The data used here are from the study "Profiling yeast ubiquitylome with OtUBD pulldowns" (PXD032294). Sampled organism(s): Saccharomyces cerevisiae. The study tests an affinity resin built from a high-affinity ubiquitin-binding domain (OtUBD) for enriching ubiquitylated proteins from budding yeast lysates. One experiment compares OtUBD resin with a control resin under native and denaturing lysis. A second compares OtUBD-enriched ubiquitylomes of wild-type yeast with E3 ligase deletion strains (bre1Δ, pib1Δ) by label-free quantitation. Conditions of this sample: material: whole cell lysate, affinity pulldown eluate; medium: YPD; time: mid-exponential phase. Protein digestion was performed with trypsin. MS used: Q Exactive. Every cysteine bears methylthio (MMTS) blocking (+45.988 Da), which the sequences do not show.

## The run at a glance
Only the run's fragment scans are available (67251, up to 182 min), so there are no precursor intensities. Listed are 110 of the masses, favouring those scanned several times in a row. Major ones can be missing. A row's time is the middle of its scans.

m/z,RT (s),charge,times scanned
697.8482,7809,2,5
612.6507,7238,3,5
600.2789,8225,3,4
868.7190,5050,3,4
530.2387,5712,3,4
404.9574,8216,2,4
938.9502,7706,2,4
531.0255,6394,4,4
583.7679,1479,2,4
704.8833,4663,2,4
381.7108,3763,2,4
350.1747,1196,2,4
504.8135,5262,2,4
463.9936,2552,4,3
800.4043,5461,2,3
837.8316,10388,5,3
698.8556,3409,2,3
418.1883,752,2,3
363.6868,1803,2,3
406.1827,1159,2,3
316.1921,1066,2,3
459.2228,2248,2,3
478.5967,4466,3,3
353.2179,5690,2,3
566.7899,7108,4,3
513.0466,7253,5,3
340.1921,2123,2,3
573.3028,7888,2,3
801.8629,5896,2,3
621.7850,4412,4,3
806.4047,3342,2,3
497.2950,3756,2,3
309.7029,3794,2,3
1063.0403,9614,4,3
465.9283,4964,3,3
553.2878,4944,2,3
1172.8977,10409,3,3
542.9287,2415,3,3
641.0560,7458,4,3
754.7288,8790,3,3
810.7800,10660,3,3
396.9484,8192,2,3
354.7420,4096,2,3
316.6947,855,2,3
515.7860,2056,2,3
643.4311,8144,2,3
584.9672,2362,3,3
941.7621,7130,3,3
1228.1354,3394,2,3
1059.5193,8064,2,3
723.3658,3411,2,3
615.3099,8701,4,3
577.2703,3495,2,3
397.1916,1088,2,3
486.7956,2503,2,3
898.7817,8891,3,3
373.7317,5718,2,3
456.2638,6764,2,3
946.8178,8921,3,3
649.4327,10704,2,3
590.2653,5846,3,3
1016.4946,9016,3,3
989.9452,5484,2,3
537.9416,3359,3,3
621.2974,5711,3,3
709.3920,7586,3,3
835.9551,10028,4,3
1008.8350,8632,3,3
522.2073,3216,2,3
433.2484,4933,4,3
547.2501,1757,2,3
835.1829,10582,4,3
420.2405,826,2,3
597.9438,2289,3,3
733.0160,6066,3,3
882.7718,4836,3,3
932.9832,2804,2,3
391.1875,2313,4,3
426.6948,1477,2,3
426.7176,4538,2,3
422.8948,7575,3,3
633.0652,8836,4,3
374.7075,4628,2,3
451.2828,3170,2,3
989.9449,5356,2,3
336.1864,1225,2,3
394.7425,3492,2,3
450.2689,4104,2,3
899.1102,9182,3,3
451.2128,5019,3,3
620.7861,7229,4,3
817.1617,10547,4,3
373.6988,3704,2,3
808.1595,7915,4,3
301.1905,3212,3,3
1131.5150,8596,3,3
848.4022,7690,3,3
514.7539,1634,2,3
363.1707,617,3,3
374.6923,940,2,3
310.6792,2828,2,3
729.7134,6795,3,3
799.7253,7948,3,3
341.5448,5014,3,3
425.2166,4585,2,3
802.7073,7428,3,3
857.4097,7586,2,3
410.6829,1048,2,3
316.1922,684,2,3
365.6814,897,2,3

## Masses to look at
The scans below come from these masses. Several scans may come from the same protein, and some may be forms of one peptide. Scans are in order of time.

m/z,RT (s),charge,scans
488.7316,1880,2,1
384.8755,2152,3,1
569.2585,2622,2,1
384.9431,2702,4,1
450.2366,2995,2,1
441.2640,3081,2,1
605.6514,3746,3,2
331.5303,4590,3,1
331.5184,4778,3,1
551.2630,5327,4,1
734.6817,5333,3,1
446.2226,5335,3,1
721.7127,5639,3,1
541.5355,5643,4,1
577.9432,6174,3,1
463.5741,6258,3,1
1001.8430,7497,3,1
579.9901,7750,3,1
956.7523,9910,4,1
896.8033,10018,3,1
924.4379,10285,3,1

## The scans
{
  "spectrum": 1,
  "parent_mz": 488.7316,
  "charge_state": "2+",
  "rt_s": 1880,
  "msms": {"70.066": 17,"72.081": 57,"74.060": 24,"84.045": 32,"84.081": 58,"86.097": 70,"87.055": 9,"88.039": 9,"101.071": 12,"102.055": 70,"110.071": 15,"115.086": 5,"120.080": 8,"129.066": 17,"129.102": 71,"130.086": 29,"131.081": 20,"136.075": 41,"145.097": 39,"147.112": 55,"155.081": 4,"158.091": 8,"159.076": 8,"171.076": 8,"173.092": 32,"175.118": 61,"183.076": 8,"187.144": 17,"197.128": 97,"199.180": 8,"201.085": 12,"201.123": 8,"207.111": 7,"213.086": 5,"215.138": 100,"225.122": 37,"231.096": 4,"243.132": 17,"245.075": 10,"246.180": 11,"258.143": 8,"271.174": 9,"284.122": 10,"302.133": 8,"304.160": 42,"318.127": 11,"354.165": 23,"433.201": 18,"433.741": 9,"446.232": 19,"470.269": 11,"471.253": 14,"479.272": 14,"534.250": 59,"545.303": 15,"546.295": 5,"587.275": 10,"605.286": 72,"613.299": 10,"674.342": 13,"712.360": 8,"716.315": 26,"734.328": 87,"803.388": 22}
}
Interpretation: EIEATEER (0.99)
From: Coatomer subunit delta (RET2, P43621)
Explained peaks:
74.060  Imm-T
84.045  Imm-E-H2O
86.097  Imm-L/I
102.055  a1
145.097  internal AT-CO
155.081  internal AT-H2O
158.091  y1-NH3
173.092  internal AT
175.118  y1
183.076  internal EA-H2O
201.085  internal EA
213.086  internal TE-H2O
215.138  a2
225.122  b2-H2O
231.096  internal TE
243.132  b2
284.122  internal EAT-H2O
302.133  internal EAT
304.160  y2
354.165  b3-H2O
433.201  y3
534.250  y4
587.275  y5-H2O
605.286  y5
716.315  y6-H2O
734.328  y6

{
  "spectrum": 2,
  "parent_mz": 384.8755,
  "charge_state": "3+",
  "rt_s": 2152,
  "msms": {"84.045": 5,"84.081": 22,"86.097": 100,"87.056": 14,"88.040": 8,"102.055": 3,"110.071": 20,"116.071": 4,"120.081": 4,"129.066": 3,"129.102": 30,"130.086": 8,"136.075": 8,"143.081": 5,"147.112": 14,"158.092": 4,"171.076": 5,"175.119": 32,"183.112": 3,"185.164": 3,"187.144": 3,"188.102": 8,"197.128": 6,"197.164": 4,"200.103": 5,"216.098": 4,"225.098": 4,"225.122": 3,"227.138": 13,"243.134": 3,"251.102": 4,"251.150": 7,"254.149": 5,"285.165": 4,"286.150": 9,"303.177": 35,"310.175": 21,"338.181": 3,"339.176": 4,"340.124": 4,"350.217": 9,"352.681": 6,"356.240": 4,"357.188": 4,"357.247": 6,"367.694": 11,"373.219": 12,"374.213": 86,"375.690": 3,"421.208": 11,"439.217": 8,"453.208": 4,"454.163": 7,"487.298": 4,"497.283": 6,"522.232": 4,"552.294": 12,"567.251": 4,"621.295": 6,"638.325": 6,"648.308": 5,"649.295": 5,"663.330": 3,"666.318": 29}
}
Interpretation: VLHSDNIAQR (0.99)
From: Protein DOM34 (DOM34, P33309)
Explained peaks:
84.045  Imm-Q-NH3
86.097  Imm-L/I
87.056  Imm-N
88.040  Imm-D
110.071  Imm-H
158.092  y1-NH3
175.119  y1
185.164  a2
200.103  internal AQ
225.098  internal HS
251.150  internal LH
285.165  y2-H2O
286.150  y2-NH3
303.177  y2
338.181  internal LHS
340.124  internal HSD
350.217  b3
357.188  y3-NH3
374.213  y3
453.208  internal LHSD
454.163  internal HSDN
487.298  y4
638.325  a6
648.308  b6-H2O
649.295  b6-NH3
666.318  b6

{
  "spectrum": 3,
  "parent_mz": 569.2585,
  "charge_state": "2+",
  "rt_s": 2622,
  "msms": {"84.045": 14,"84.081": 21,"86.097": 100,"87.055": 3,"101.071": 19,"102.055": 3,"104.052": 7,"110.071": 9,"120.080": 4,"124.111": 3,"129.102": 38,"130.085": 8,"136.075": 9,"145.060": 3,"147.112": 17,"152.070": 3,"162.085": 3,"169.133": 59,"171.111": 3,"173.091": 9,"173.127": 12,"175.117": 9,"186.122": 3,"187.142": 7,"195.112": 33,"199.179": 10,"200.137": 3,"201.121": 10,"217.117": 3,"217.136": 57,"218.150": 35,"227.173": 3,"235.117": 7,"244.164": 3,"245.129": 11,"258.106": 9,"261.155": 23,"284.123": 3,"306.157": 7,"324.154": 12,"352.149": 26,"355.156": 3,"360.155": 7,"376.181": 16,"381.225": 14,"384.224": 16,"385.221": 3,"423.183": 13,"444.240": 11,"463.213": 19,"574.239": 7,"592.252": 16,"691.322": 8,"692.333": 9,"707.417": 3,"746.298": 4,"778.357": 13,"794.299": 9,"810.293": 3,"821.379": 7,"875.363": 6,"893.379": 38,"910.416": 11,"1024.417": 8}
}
Interpretation: LMDSVESN[Deamidated]GGK (0.99)
From: Protein DOM34 (DOM34, P33309)
Explained peaks:
84.045  Imm-E-H2O
84.081  Imm-K-NH3
86.097  Imm-L/I
102.055  Imm-E
104.052  Imm-M
129.102  y1-H2O
130.085  y1-NH3
147.112  y1
186.122  y2-H2O
217.136  a2
245.129  b2
261.155  y3
360.155  b3
376.181  y4
463.213  y5
574.239  y6-H2O
592.252  y6
691.322  y7
778.357  y8
875.363  y9-H2O
893.379  y9
1024.417  y10

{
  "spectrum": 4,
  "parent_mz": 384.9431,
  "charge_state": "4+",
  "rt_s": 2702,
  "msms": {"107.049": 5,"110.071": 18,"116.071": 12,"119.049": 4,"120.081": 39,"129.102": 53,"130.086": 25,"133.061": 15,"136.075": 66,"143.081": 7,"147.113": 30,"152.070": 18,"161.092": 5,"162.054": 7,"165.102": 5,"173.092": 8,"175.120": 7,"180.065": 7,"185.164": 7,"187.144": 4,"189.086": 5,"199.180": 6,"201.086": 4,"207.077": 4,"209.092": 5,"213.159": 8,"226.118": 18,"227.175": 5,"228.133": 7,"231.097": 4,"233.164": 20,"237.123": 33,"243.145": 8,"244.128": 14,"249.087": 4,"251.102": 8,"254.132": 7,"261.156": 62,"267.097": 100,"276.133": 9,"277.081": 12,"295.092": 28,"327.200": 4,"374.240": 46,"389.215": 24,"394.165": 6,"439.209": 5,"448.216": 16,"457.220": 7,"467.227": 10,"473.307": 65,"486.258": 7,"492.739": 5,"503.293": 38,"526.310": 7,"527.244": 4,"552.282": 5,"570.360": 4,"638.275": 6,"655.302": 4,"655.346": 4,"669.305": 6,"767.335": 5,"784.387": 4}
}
Interpretation: IFQYAEEEHNKK at M+1 (0.98)
From: Protein DOM34 (DOM34, P33309)
Explained peaks:
110.071  Imm-H
120.081  Imm-F
129.102  y1-H2O
130.086  y1-NH3
136.075  Imm-Y
147.113  y1
233.164  a2
243.145  b2-H2O
261.156  b2
389.215  b3
448.216  y7-H2O^2
457.220  y7^2
492.739  y8^2
526.310  y4
552.282  b4
655.346  y5
784.387  y6

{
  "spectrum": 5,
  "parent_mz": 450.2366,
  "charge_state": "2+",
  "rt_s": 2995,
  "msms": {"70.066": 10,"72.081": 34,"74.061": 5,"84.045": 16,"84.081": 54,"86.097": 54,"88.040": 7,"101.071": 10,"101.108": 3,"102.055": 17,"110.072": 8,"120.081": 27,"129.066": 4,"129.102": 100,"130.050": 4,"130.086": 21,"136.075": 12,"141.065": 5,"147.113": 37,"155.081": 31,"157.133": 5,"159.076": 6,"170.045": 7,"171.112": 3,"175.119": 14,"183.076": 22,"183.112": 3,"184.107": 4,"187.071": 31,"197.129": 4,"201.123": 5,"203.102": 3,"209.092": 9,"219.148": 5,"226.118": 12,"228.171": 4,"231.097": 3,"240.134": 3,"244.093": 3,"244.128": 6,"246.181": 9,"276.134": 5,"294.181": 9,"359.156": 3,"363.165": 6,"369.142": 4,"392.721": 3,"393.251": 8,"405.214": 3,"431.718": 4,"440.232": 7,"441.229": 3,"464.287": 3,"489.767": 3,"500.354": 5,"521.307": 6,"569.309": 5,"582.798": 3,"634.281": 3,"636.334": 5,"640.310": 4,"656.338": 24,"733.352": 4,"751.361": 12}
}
Interpretation: DKSFQFK (0.99)
From: Coatomer subunit delta (RET2, P43621)
Explained peaks:
84.045  Imm-Q-NH3
84.081  Imm-K-NH3
88.040  a1
101.071  Imm-Q
101.108  Imm-K
120.081  Imm-F
129.102  y1-H2O
130.086  y1-NH3
147.113  y1
226.118  b2-H2O
244.128  b2
294.181  y2
363.165  internal SFQ
392.721  y6^2
405.214  y3-NH3
441.229  p-H2O^2
569.309  y4
656.338  y5

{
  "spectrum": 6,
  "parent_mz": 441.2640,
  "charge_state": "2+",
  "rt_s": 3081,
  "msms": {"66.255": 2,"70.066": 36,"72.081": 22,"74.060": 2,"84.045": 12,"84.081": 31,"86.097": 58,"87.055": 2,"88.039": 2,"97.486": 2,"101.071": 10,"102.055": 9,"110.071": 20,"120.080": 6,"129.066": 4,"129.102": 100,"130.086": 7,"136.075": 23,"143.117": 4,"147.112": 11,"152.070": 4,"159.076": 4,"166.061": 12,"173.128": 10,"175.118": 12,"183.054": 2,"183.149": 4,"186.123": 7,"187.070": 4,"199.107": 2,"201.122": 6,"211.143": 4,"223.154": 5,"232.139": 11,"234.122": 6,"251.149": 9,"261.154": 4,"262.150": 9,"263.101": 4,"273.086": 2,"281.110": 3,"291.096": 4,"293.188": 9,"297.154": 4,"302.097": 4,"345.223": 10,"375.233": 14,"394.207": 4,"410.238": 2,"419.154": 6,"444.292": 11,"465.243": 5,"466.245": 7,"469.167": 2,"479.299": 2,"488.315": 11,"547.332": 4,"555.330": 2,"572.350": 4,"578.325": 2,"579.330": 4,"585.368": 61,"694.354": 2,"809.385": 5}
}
Interpretation: [Gln->pyro-Glu]-QGKPLLSR (0.95)
From: Coatomer subunit delta (RET2, P43621) (or a close relative)
Explained peaks:
70.066  Imm-P
84.045  a1
84.081  Imm-K-NH3
86.097  Imm-L/I
101.071  Imm-Q
175.118  y1
262.150  y2
293.188  y5^2
297.154  b3
375.233  y3
394.207  b4
488.315  y4
585.368  y5

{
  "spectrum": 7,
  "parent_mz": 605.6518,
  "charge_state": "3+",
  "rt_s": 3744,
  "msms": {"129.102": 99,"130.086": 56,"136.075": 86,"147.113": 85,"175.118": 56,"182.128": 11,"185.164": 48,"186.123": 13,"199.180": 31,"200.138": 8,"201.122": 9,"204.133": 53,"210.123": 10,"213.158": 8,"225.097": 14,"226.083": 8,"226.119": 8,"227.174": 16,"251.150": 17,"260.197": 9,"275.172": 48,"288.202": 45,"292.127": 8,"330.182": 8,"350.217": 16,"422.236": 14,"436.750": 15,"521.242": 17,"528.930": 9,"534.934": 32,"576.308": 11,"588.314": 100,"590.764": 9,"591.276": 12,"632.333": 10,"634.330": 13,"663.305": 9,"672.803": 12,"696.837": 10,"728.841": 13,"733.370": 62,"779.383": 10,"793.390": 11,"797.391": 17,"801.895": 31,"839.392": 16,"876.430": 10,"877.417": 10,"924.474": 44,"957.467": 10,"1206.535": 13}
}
Interpretation: VLHSDNIAQREEYLK (0.90)
From: Protein DOM34 (DOM34, P33309)
Explained peaks:
129.102  y1-H2O
130.086  y1-NH3
136.075  Imm-Y
147.113  y1
185.164  a2
210.123  b4-H2O^2
213.158  b2
260.197  y2
350.217  b3
534.934  y13^3
632.333  b11^2
696.837  b12^2
733.370  y12^2
793.390  y13-NH3^2
801.895  y13^2

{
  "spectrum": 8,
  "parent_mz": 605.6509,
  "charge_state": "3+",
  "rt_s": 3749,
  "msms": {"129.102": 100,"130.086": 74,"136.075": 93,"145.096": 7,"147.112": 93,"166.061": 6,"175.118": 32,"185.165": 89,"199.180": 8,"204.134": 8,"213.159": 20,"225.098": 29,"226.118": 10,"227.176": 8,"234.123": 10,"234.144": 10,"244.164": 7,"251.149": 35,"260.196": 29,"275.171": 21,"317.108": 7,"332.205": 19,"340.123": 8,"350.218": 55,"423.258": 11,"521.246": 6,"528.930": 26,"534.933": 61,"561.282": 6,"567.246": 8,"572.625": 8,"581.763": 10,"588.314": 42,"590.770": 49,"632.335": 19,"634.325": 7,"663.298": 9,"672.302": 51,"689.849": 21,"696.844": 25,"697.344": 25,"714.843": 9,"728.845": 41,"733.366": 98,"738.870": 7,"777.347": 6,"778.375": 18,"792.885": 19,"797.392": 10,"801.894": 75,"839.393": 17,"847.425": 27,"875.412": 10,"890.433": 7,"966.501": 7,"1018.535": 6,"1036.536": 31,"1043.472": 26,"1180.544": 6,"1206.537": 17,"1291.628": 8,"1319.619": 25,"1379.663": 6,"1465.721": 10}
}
Same precursor as scan 7 and at about the same time. Shared peaks include scan 7's b2, b3, b12^2, y1, y2, y12^2, y13^2 and y13^3.
Interpretation: VLHSDNIAQREEYLK (0.99)
From: Protein DOM34 (DOM34, P33309)
Explained peaks:
129.102  y1-H2O
130.086  y1-NH3
136.075  Imm-Y
147.112  y1
185.165  a2
213.159  b2
225.098  internal HS
251.149  internal LH
260.196  y2
317.108  internal SDN
332.205  b3-H2O
340.123  internal HSD
350.218  b3
423.258  y3
534.933  y13^3
572.625  y14^3
689.849  y11^2
696.844  b12^2
697.344  b12^2 isotope
733.366  y12^2
778.375  b13^2
792.885  y13-H2O^2
801.894  y13^2
1018.535  y8-H2O
1036.536  y8
1465.721  y12

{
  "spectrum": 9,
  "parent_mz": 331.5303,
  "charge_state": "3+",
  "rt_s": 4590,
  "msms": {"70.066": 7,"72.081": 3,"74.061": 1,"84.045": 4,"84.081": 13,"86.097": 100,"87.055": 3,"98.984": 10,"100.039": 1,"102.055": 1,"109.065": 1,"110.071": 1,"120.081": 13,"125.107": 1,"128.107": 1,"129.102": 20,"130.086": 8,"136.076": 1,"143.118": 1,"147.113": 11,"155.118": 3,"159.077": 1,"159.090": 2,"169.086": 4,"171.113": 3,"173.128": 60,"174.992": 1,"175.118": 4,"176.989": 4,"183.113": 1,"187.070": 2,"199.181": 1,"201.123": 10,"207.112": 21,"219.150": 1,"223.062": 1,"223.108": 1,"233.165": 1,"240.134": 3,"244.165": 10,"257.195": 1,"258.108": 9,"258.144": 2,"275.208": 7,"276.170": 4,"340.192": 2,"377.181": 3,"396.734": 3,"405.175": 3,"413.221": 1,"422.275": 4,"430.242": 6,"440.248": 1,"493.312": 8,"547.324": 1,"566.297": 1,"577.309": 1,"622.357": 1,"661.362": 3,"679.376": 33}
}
Interpretation: LSLGEAFKK (0.99)
From: Cytochrome b-c1 complex subunit 1, mitochondrial (COR1, P07256)
Explained peaks:
74.061  y1^2
84.045  Imm-E-H2O
84.081  Imm-K-NH3
86.097  Imm-L/I
102.055  Imm-E
120.081  Imm-F
129.102  y1-H2O
130.086  y1-NH3
143.118  internal LG-CO
147.113  y1
159.077  internal GE-CO
171.113  internal LG
173.128  a2
183.113  b2-H2O
187.070  internal GE
201.123  b2
240.134  internal SLG-H2O
257.195  y2-H2O
258.108  internal GEA
258.144  internal SLG
275.208  y2
276.170  internal FK
340.192  y6^2
396.734  y7^2
405.175  internal GEAF
422.275  y3
440.248  y8^2
493.312  y4
622.357  y5
661.362  y6-H2O
679.376  y6

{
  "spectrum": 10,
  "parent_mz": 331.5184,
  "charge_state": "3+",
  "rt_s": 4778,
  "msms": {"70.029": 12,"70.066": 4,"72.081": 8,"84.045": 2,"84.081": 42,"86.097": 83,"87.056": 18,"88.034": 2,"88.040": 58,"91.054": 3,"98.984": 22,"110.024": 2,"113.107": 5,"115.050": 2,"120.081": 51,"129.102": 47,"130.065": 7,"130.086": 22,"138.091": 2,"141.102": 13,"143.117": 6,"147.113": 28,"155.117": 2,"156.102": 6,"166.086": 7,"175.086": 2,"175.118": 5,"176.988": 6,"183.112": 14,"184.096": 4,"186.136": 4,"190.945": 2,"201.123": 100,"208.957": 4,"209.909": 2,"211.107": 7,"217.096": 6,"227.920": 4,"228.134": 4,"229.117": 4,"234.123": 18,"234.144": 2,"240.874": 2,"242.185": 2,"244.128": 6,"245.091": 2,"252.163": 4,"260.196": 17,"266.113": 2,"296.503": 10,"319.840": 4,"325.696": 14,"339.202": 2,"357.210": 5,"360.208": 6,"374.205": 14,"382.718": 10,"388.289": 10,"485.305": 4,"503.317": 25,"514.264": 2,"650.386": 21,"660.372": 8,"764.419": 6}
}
Interpretation: DLNFDKLK (0.99)
From: Protein DOM34 (DOM34, P33309)
Explained peaks:
84.081  Imm-K-NH3
86.097  Imm-L/I
87.056  Imm-N
88.040  a1
120.081  Imm-F
129.102  y1-H2O
130.086  y1-NH3
147.113  y1
186.136  y3-NH3^2
201.123  a2
211.107  b2-H2O
228.134  internal LN
229.117  b2
242.185  y2-H2O
244.128  internal DK
252.163  y4^2
260.196  y2
325.696  y5^2
357.210  internal DKL
374.205  y6-NH3^2
382.718  y6^2
388.289  y3
485.305  y4-H2O
503.317  y4
650.386  y5

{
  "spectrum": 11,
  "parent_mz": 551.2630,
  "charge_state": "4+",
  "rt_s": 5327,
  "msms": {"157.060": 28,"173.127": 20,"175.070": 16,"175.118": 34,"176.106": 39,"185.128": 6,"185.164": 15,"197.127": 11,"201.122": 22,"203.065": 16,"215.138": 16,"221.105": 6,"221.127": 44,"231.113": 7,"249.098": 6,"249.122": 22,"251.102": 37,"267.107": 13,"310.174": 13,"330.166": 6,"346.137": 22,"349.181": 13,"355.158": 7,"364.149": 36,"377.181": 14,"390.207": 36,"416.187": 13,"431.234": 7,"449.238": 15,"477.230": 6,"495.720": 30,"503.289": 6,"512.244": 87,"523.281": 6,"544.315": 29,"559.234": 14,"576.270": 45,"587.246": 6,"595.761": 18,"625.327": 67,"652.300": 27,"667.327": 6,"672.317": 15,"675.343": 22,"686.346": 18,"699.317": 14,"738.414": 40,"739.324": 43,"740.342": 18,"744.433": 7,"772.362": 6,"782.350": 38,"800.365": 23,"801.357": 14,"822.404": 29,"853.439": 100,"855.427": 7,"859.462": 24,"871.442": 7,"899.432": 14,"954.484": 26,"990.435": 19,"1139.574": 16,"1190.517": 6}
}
Interpretation: SDGRPWTVIAEHNYGEGSAR (0.99)
From: Homocitrate dehydratase, mitochondrial (ACO2, P39533)
Explained peaks:
175.070  a2
175.118  y1
203.065  b2
390.207  y4
416.187  b4
495.720  y9^2
576.270  y6
587.246  y11-NH3^2
595.761  y11^2
652.300  y12^2
667.327  y18^3
699.317  b6
782.350  b7-H2O
800.365  b7
871.442  a8
899.432  b8
990.435  y9
1190.517  y11

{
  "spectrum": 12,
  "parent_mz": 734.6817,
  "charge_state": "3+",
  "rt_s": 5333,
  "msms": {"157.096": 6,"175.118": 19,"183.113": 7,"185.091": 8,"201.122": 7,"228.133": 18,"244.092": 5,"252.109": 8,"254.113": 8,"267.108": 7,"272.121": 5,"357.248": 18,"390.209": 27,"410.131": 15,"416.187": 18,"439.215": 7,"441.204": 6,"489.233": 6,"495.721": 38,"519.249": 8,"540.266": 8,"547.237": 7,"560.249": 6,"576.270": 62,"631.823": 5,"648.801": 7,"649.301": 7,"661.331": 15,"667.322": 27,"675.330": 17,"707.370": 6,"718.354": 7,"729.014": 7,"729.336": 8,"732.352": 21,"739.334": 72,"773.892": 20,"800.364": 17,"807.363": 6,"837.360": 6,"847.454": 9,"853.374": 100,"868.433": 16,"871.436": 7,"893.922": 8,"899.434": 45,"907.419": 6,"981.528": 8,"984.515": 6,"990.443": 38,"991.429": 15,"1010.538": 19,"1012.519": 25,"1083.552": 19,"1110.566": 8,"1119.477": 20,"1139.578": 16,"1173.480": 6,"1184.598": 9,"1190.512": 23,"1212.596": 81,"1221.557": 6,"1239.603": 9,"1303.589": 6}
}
Same neutral mass as scan 11, in a different charge state and at about the same time. The peaks in common include scan 11's b8, y1, y4, y6, y9, y9^2, y11 and y18^3.
Interpretation: SDGRPWTVIAEHNYGEGSAR (0.99)
From: Homocitrate dehydratase, mitochondrial (ACO2, P39533)
Explained peaks:
175.118  y1
183.113  internal TV-H2O
201.122  internal TV
244.092  internal GEG
252.109  internal HN
267.108  internal EH
390.209  y4
416.187  b4
495.721  y9^2
519.249  y5
576.270  y6
667.322  y18^3
675.330  b12^2
732.352  b13^2
739.334  y7
800.364  b7
853.374  y8
871.436  a8
893.922  y16^2
899.434  b8
984.515  a9
990.443  y9
1012.519  b9
1083.552  b10
1119.477  y10
1173.480  y11-NH3
1184.598  a11
1190.512  y11
1212.596  b11
1303.589  y12

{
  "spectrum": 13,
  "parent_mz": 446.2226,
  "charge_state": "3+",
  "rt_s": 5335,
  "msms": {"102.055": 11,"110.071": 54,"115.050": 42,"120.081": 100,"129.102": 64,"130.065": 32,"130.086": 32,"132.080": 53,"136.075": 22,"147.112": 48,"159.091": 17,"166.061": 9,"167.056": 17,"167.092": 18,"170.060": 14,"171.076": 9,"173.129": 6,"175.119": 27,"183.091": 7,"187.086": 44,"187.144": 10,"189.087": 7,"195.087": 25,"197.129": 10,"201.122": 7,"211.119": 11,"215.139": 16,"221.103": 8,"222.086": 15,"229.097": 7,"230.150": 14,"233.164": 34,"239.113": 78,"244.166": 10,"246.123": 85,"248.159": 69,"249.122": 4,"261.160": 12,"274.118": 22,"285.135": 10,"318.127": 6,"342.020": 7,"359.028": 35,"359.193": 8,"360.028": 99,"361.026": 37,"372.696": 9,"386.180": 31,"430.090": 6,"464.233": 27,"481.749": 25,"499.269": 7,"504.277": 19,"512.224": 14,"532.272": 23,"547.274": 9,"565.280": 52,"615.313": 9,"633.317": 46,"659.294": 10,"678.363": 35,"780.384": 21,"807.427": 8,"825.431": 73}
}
Interpretation: SWTHFITSETK (0.99)
From: Casein kinase II subunit alpha' (CKA2, P19454)
Explained peaks:
102.055  Imm-E
110.071  Imm-H
120.081  Imm-F
129.102  y1-H2O
130.086  y1-NH3
147.112  y1
159.091  Imm-W
171.076  internal TS-H2O
187.144  internal IT-CO
189.087  internal TS
197.129  internal IT-H2O
211.119  internal TH-CO
215.139  internal IT
221.103  internal TH-H2O
230.150  y2-H2O
233.164  internal FI-CO
239.113  internal TH
246.123  a2
248.159  y2
261.160  internal FI
274.118  b2
285.135  internal HF
318.127  internal TSE
359.193  y3-H2O
386.180  internal THF
464.233  y4
481.749  y8^2
512.224  b4
532.272  y9^2
547.274  y5-H2O
565.280  y5
659.294  b5
678.363  y6
807.427  y7-H2O
825.431  y7

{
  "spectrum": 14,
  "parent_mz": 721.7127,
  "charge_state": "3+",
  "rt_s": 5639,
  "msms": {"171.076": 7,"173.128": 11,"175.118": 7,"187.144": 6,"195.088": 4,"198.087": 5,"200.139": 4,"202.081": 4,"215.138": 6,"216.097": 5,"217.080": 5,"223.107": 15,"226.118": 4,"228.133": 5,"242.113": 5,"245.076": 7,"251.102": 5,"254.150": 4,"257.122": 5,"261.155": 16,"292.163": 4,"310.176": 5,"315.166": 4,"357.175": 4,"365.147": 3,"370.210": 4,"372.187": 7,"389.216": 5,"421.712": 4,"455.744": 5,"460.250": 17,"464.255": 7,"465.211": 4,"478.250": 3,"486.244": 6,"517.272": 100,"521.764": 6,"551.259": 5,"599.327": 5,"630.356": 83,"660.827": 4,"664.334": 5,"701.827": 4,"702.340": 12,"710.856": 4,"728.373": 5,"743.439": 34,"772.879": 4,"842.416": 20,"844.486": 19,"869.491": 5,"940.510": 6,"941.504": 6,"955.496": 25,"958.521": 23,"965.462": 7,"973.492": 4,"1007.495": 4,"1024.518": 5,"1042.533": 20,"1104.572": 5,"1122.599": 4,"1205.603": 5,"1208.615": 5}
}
Interpretation: YKGHLENISYNTLIGAQNK (0.99)
From: Homocitrate dehydratase, mitochondrial (ACO2, P39533)
Explained peaks:
187.144  internal TL-CO
195.088  internal GH
198.087  internal NT-H2O
200.139  internal NI-CO
215.138  internal TL
216.097  internal NT
223.107  internal SY-CO
228.133  internal NI
251.102  internal SY
257.122  internal GAQ
261.155  y2
292.163  b2
315.166  internal NIS
357.175  internal LEN
365.147  internal SYN
370.210  internal IGAQ
372.187  y3-NH3
389.216  y3
421.712  b7^2
460.250  y4
478.250  b8^2
486.244  b4
517.272  y5
521.764  b9^2
599.327  b5
630.356  y6
702.340  b12-NH3^2
710.856  b12^2
728.373  b6
743.439  y7
842.416  b7
844.486  y8
940.510  y9-H2O
941.504  y9-NH3
955.496  b8
958.521  y9
1024.518  b9-H2O
1042.533  b9
1104.572  y10-NH3
1205.603  b10
1208.615  y11

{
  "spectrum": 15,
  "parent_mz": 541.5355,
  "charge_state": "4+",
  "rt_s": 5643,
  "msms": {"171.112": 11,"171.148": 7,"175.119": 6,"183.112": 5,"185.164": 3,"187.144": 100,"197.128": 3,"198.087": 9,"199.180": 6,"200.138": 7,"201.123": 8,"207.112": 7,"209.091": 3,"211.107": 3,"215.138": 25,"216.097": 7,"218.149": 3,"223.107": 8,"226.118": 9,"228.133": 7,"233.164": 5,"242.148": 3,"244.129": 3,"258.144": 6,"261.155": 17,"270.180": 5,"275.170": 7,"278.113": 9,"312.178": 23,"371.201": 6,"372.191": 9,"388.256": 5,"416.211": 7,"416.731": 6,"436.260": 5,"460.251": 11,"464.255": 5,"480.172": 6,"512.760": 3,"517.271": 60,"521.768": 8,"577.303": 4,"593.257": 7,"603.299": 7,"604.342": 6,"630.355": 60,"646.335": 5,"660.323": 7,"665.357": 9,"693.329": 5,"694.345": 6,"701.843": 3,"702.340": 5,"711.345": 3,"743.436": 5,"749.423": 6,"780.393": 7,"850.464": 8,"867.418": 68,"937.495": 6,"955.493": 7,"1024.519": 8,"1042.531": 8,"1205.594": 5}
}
Same neutral mass as scan 14, at another charge and at about the same time. The peaks in common include that scan's b9, b9^2, b10, y2, y4, y5, y6 and y7.
Interpretation: YKGHLENISYNTLIGAQNK (0.99)
From: Homocitrate dehydratase, mitochondrial (ACO2, P39533)
Explained peaks:
242.148  internal IGA
244.129  y2-NH3
261.155  y2
371.201  y3-H2O
372.191  y3-NH3
460.251  y4
512.760  b9-H2O^2
517.271  y5
521.768  b9^2
603.299  b10^2
630.355  y6
660.323  b11^2
701.843  b12-H2O^2
711.345  b6-NH3
743.436  y7
937.495  b8-H2O
955.493  b8
1024.519  b9-H2O
1042.531  b9
1205.594  b10

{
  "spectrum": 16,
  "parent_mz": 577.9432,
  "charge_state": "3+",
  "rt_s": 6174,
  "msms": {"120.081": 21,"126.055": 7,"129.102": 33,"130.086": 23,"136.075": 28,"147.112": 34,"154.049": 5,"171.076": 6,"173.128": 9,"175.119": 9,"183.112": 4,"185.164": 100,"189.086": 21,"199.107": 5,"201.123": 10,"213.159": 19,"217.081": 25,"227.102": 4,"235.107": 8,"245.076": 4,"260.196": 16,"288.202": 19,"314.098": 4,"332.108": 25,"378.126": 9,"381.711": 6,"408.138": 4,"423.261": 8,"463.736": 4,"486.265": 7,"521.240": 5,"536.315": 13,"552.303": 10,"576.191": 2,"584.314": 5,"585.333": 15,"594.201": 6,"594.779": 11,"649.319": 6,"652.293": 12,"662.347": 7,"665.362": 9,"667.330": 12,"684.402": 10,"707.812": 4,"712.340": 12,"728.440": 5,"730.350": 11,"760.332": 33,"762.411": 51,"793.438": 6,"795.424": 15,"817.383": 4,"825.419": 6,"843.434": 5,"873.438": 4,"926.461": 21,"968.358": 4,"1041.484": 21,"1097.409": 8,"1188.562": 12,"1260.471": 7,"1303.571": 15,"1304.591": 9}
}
Interpretation: VISEDFDMKDEYLK (0.99)
From: Protein DOM34 (DOM34, P33309)
Explained peaks:
120.081  Imm-F
129.102  y1-H2O
130.086  y1-NH3
136.075  Imm-Y
147.112  y1
173.128  internal IS-CO
183.112  internal IS-H2O
185.164  a2
189.086  internal SE-CO
201.123  internal IS
213.159  b2
217.081  internal SE
245.076  internal ED
260.196  y2
314.098  internal SED-H2O
332.108  internal SED
378.126  internal DFD
408.138  internal DEY
423.261  y3
463.736  y7^2
521.240  y8^2
552.303  y4
594.779  y9^2
649.319  y5-H2O
652.293  y10^2
667.330  y5
707.812  y11-H2O^2
760.332  y12^2
795.424  y6
926.461  y7
1041.484  y8
1188.562  y9
1303.571  y10
Looks chimeric with: RIDTVVISAQHADEISTADLR (4+), giving y1 175.119, y2 288.202, b4 486.265, b5 585.333, y6 662.347, b6 684.402

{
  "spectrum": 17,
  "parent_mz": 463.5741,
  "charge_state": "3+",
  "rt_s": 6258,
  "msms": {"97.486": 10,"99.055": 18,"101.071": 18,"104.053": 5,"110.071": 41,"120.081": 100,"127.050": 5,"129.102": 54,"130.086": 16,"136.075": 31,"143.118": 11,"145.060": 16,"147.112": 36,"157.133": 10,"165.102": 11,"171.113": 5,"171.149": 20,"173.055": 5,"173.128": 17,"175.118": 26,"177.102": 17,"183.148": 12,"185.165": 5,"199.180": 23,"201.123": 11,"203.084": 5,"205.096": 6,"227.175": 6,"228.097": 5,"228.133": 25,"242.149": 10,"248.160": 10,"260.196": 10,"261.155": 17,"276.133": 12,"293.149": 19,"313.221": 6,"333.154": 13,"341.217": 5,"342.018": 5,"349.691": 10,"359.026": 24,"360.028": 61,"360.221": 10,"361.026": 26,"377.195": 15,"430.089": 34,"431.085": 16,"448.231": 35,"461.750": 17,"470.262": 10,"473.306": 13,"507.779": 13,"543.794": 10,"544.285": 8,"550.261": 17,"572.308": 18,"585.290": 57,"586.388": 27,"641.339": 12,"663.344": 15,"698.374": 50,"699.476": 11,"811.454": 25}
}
Interpretation: GSTGFQILHAAMR (0.99)
From: Pumilio homology domain family member 6 (PUF6, Q04373)
Explained peaks:
101.071  Imm-Q
104.053  Imm-M
110.071  Imm-H
120.081  Imm-F
127.050  b2-H2O
145.060  b2
175.118  y1
228.097  b3-H2O
293.149  y5^2
333.154  internal GFQ
349.691  y6^2
377.195  y3
448.231  y4
461.750  y8-NH3^2
470.262  y8^2
543.794  y9^2
572.308  y10^2
585.290  y5
698.374  y6
811.454  y7

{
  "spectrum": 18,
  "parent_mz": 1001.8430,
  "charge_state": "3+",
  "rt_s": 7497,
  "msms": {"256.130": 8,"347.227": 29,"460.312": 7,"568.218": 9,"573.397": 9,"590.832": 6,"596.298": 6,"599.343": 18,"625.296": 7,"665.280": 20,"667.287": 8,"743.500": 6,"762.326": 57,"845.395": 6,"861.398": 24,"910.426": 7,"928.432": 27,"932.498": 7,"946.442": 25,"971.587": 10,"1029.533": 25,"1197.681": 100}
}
Interpretation: PSAISSASSGTPPPPEEDVPENNGILISIK (0.90)
From: Coatomer subunit delta (RET2, P43621)
Explained peaks:
256.130  b3
347.227  y3
460.312  y4
573.397  y5
590.832  y11-NH3^2
596.298  b7-H2O
599.343  y11^2
625.296  internal PENNGI
665.280  internal PPPEED
667.287  internal PPEEDV
743.500  y7
845.395  b10
928.432  b11-H2O
932.498  y17^2
946.442  b11
971.587  y9
1029.533  y19^2
1197.681  y11

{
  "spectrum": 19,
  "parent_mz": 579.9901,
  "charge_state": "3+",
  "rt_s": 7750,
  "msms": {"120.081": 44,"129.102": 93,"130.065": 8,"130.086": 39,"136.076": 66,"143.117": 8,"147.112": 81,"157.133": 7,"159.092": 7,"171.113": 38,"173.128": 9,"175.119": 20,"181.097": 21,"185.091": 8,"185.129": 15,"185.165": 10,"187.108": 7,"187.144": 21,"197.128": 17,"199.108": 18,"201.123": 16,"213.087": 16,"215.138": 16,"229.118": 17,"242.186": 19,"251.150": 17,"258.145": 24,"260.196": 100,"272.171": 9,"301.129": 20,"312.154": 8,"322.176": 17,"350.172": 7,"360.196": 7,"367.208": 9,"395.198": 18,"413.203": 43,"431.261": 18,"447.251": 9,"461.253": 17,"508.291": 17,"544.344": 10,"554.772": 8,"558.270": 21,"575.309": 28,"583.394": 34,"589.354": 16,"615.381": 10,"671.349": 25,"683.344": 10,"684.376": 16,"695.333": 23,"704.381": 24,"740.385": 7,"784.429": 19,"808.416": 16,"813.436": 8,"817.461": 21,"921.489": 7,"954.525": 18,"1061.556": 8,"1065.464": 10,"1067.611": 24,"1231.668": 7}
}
Interpretation: LGSLHYIHLDLTDLK (0.99)
From: Probable oxidoreductase ENV9 (ENV9, Q08651)
Explained peaks:
129.102  y1-H2O
130.086  y1-NH3
136.076  Imm-Y
143.117  a2
147.112  y1
171.113  b2
173.128  internal SL-CO
187.144  internal LT-CO
197.128  internal LT-H2O
201.123  internal SL
215.138  internal LT
229.118  internal LD
242.186  y2-H2O
251.150  internal LH
258.145  b3
260.196  y2
301.129  internal HY
461.253  b8^2
508.291  b5
575.309  b10^2
589.354  y5
671.349  b6
684.376  y11^2
704.381  y6
784.429  b7
817.461  y7
921.489  b8
954.525  y8
1067.611  y9

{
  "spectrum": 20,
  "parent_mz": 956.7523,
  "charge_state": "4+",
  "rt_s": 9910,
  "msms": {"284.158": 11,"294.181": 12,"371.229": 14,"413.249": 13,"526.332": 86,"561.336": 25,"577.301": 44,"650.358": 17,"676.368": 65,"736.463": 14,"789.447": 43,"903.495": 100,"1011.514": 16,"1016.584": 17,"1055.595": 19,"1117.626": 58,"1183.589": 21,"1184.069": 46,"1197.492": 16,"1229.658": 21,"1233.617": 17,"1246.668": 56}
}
Interpretation: KQGVLPLTFANESDYDKISSGDVLETLNLVDMIAK (0.90)
From: Homocitrate dehydratase, mitochondrial (ACO2, P39533)
Explained peaks:
413.249  b4
526.332  b5
577.301  y5
676.368  y6
736.463  b7
789.447  y7
903.495  y8
1016.584  y9
1117.626  y10
1183.589  b22^2
1246.668  y11

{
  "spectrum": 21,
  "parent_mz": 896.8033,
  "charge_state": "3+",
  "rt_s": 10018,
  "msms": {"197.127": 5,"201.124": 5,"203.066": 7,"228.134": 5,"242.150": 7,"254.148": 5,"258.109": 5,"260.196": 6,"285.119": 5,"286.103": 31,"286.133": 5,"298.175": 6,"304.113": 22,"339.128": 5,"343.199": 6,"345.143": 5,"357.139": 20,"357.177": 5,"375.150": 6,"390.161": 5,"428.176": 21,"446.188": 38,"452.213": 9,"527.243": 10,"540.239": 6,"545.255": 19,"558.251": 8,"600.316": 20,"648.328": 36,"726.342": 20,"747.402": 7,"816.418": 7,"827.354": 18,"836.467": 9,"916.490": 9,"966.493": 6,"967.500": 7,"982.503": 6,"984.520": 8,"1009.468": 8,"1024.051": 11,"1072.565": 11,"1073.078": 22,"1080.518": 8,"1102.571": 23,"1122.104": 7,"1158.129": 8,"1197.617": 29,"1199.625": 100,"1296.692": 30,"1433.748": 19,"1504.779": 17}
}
Interpretation: SDTAAVVLQEGIAHVCLVTSSSTILK (0.90)
From: Protein DOM34 (DOM34, P33309)
Explained peaks:
201.124  internal VT
203.066  b2
242.150  internal LQ
258.109  internal QE
260.196  y2
286.103  b3-H2O
304.113  b3
343.199  internal TAAV
357.139  b4-H2O
375.150  b4
428.176  b5-H2O
446.188  b5
527.243  b6-H2O
545.255  b6
836.467  y8
966.493  y18^2
1072.565  y20^2
1122.104  y21^2
1197.617  y11
1296.692  y12
1433.748  y13
1504.779  y14

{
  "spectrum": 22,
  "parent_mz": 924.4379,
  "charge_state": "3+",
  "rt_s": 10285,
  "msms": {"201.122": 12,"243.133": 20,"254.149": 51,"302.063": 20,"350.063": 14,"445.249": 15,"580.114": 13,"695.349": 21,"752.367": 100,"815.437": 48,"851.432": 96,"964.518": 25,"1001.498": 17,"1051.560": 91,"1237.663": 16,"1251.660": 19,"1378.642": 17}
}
Interpretation: none found

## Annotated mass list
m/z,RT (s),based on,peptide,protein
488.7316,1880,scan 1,EIEATEER,RET2
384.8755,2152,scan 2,VLHSDNIAQR,DOM34
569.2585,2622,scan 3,LMDSVESN[Deamidated]GGK,DOM34
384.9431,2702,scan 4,IFQYAEEEHNKK at M+1,DOM34
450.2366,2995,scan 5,DKSFQFK,RET2
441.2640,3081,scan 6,[Gln->pyro-Glu]-QGKPLLSR,RET2 (or a close relative)
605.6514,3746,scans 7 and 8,VLHSDNIAQREEYLK,DOM34
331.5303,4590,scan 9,LSLGEAFKK,COR1
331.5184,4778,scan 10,DLNFDKLK,DOM34
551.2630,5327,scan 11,SDGRPWTVIAEHNYGEGSAR,ACO2
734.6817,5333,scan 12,SDGRPWTVIAEHNYGEGSAR,ACO2
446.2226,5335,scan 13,SWTHFITSETK,CKA2
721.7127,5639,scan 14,YKGHLENISYNTLIGAQNK,ACO2
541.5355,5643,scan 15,YKGHLENISYNTLIGAQNK,ACO2
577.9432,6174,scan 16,VISEDFDMKDEYLK,DOM34
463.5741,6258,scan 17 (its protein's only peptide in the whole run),GSTGFQILHAAMR,PUF6 (rests on one peptide)
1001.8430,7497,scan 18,PSAISSASSGTPPPPEEDVPENNGILISIK,RET2
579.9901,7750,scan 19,LGSLHYIHLDLTDLK,ENV9
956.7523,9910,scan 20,KQGVLPLTFANESDYDKISSGDVLETLNLVDMIAK,ACO2
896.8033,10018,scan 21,SDTAAVVLQEGIAHVCLVTSSSTILK,DOM34
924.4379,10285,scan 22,not assigned,-

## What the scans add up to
- Scans 1, 5, 6 and 18: 4 peptides of Coatomer subunit delta (RET2, P43621). These scans cover residues 12-19, 154-161, 267-296 and 342-348 of its 546 residues. 1 of the peptides could also come from a close relative.
- Scans 2, 3, 4, 7, 8, 10, 16 and 21: 7 peptides of Protein DOM34 (DOM34, P33309). These scans cover residues 69-82, 140-165, 202-209, 227-238 and 323-348 of its 386 residues.
- Scans 11, 12, 14, 15 and 20: 3 peptides of Homocitrate dehydratase, mitochondrial (ACO2, P39533). These scans cover residues 609-627, 654-673 and 703-737 of its 789 residues.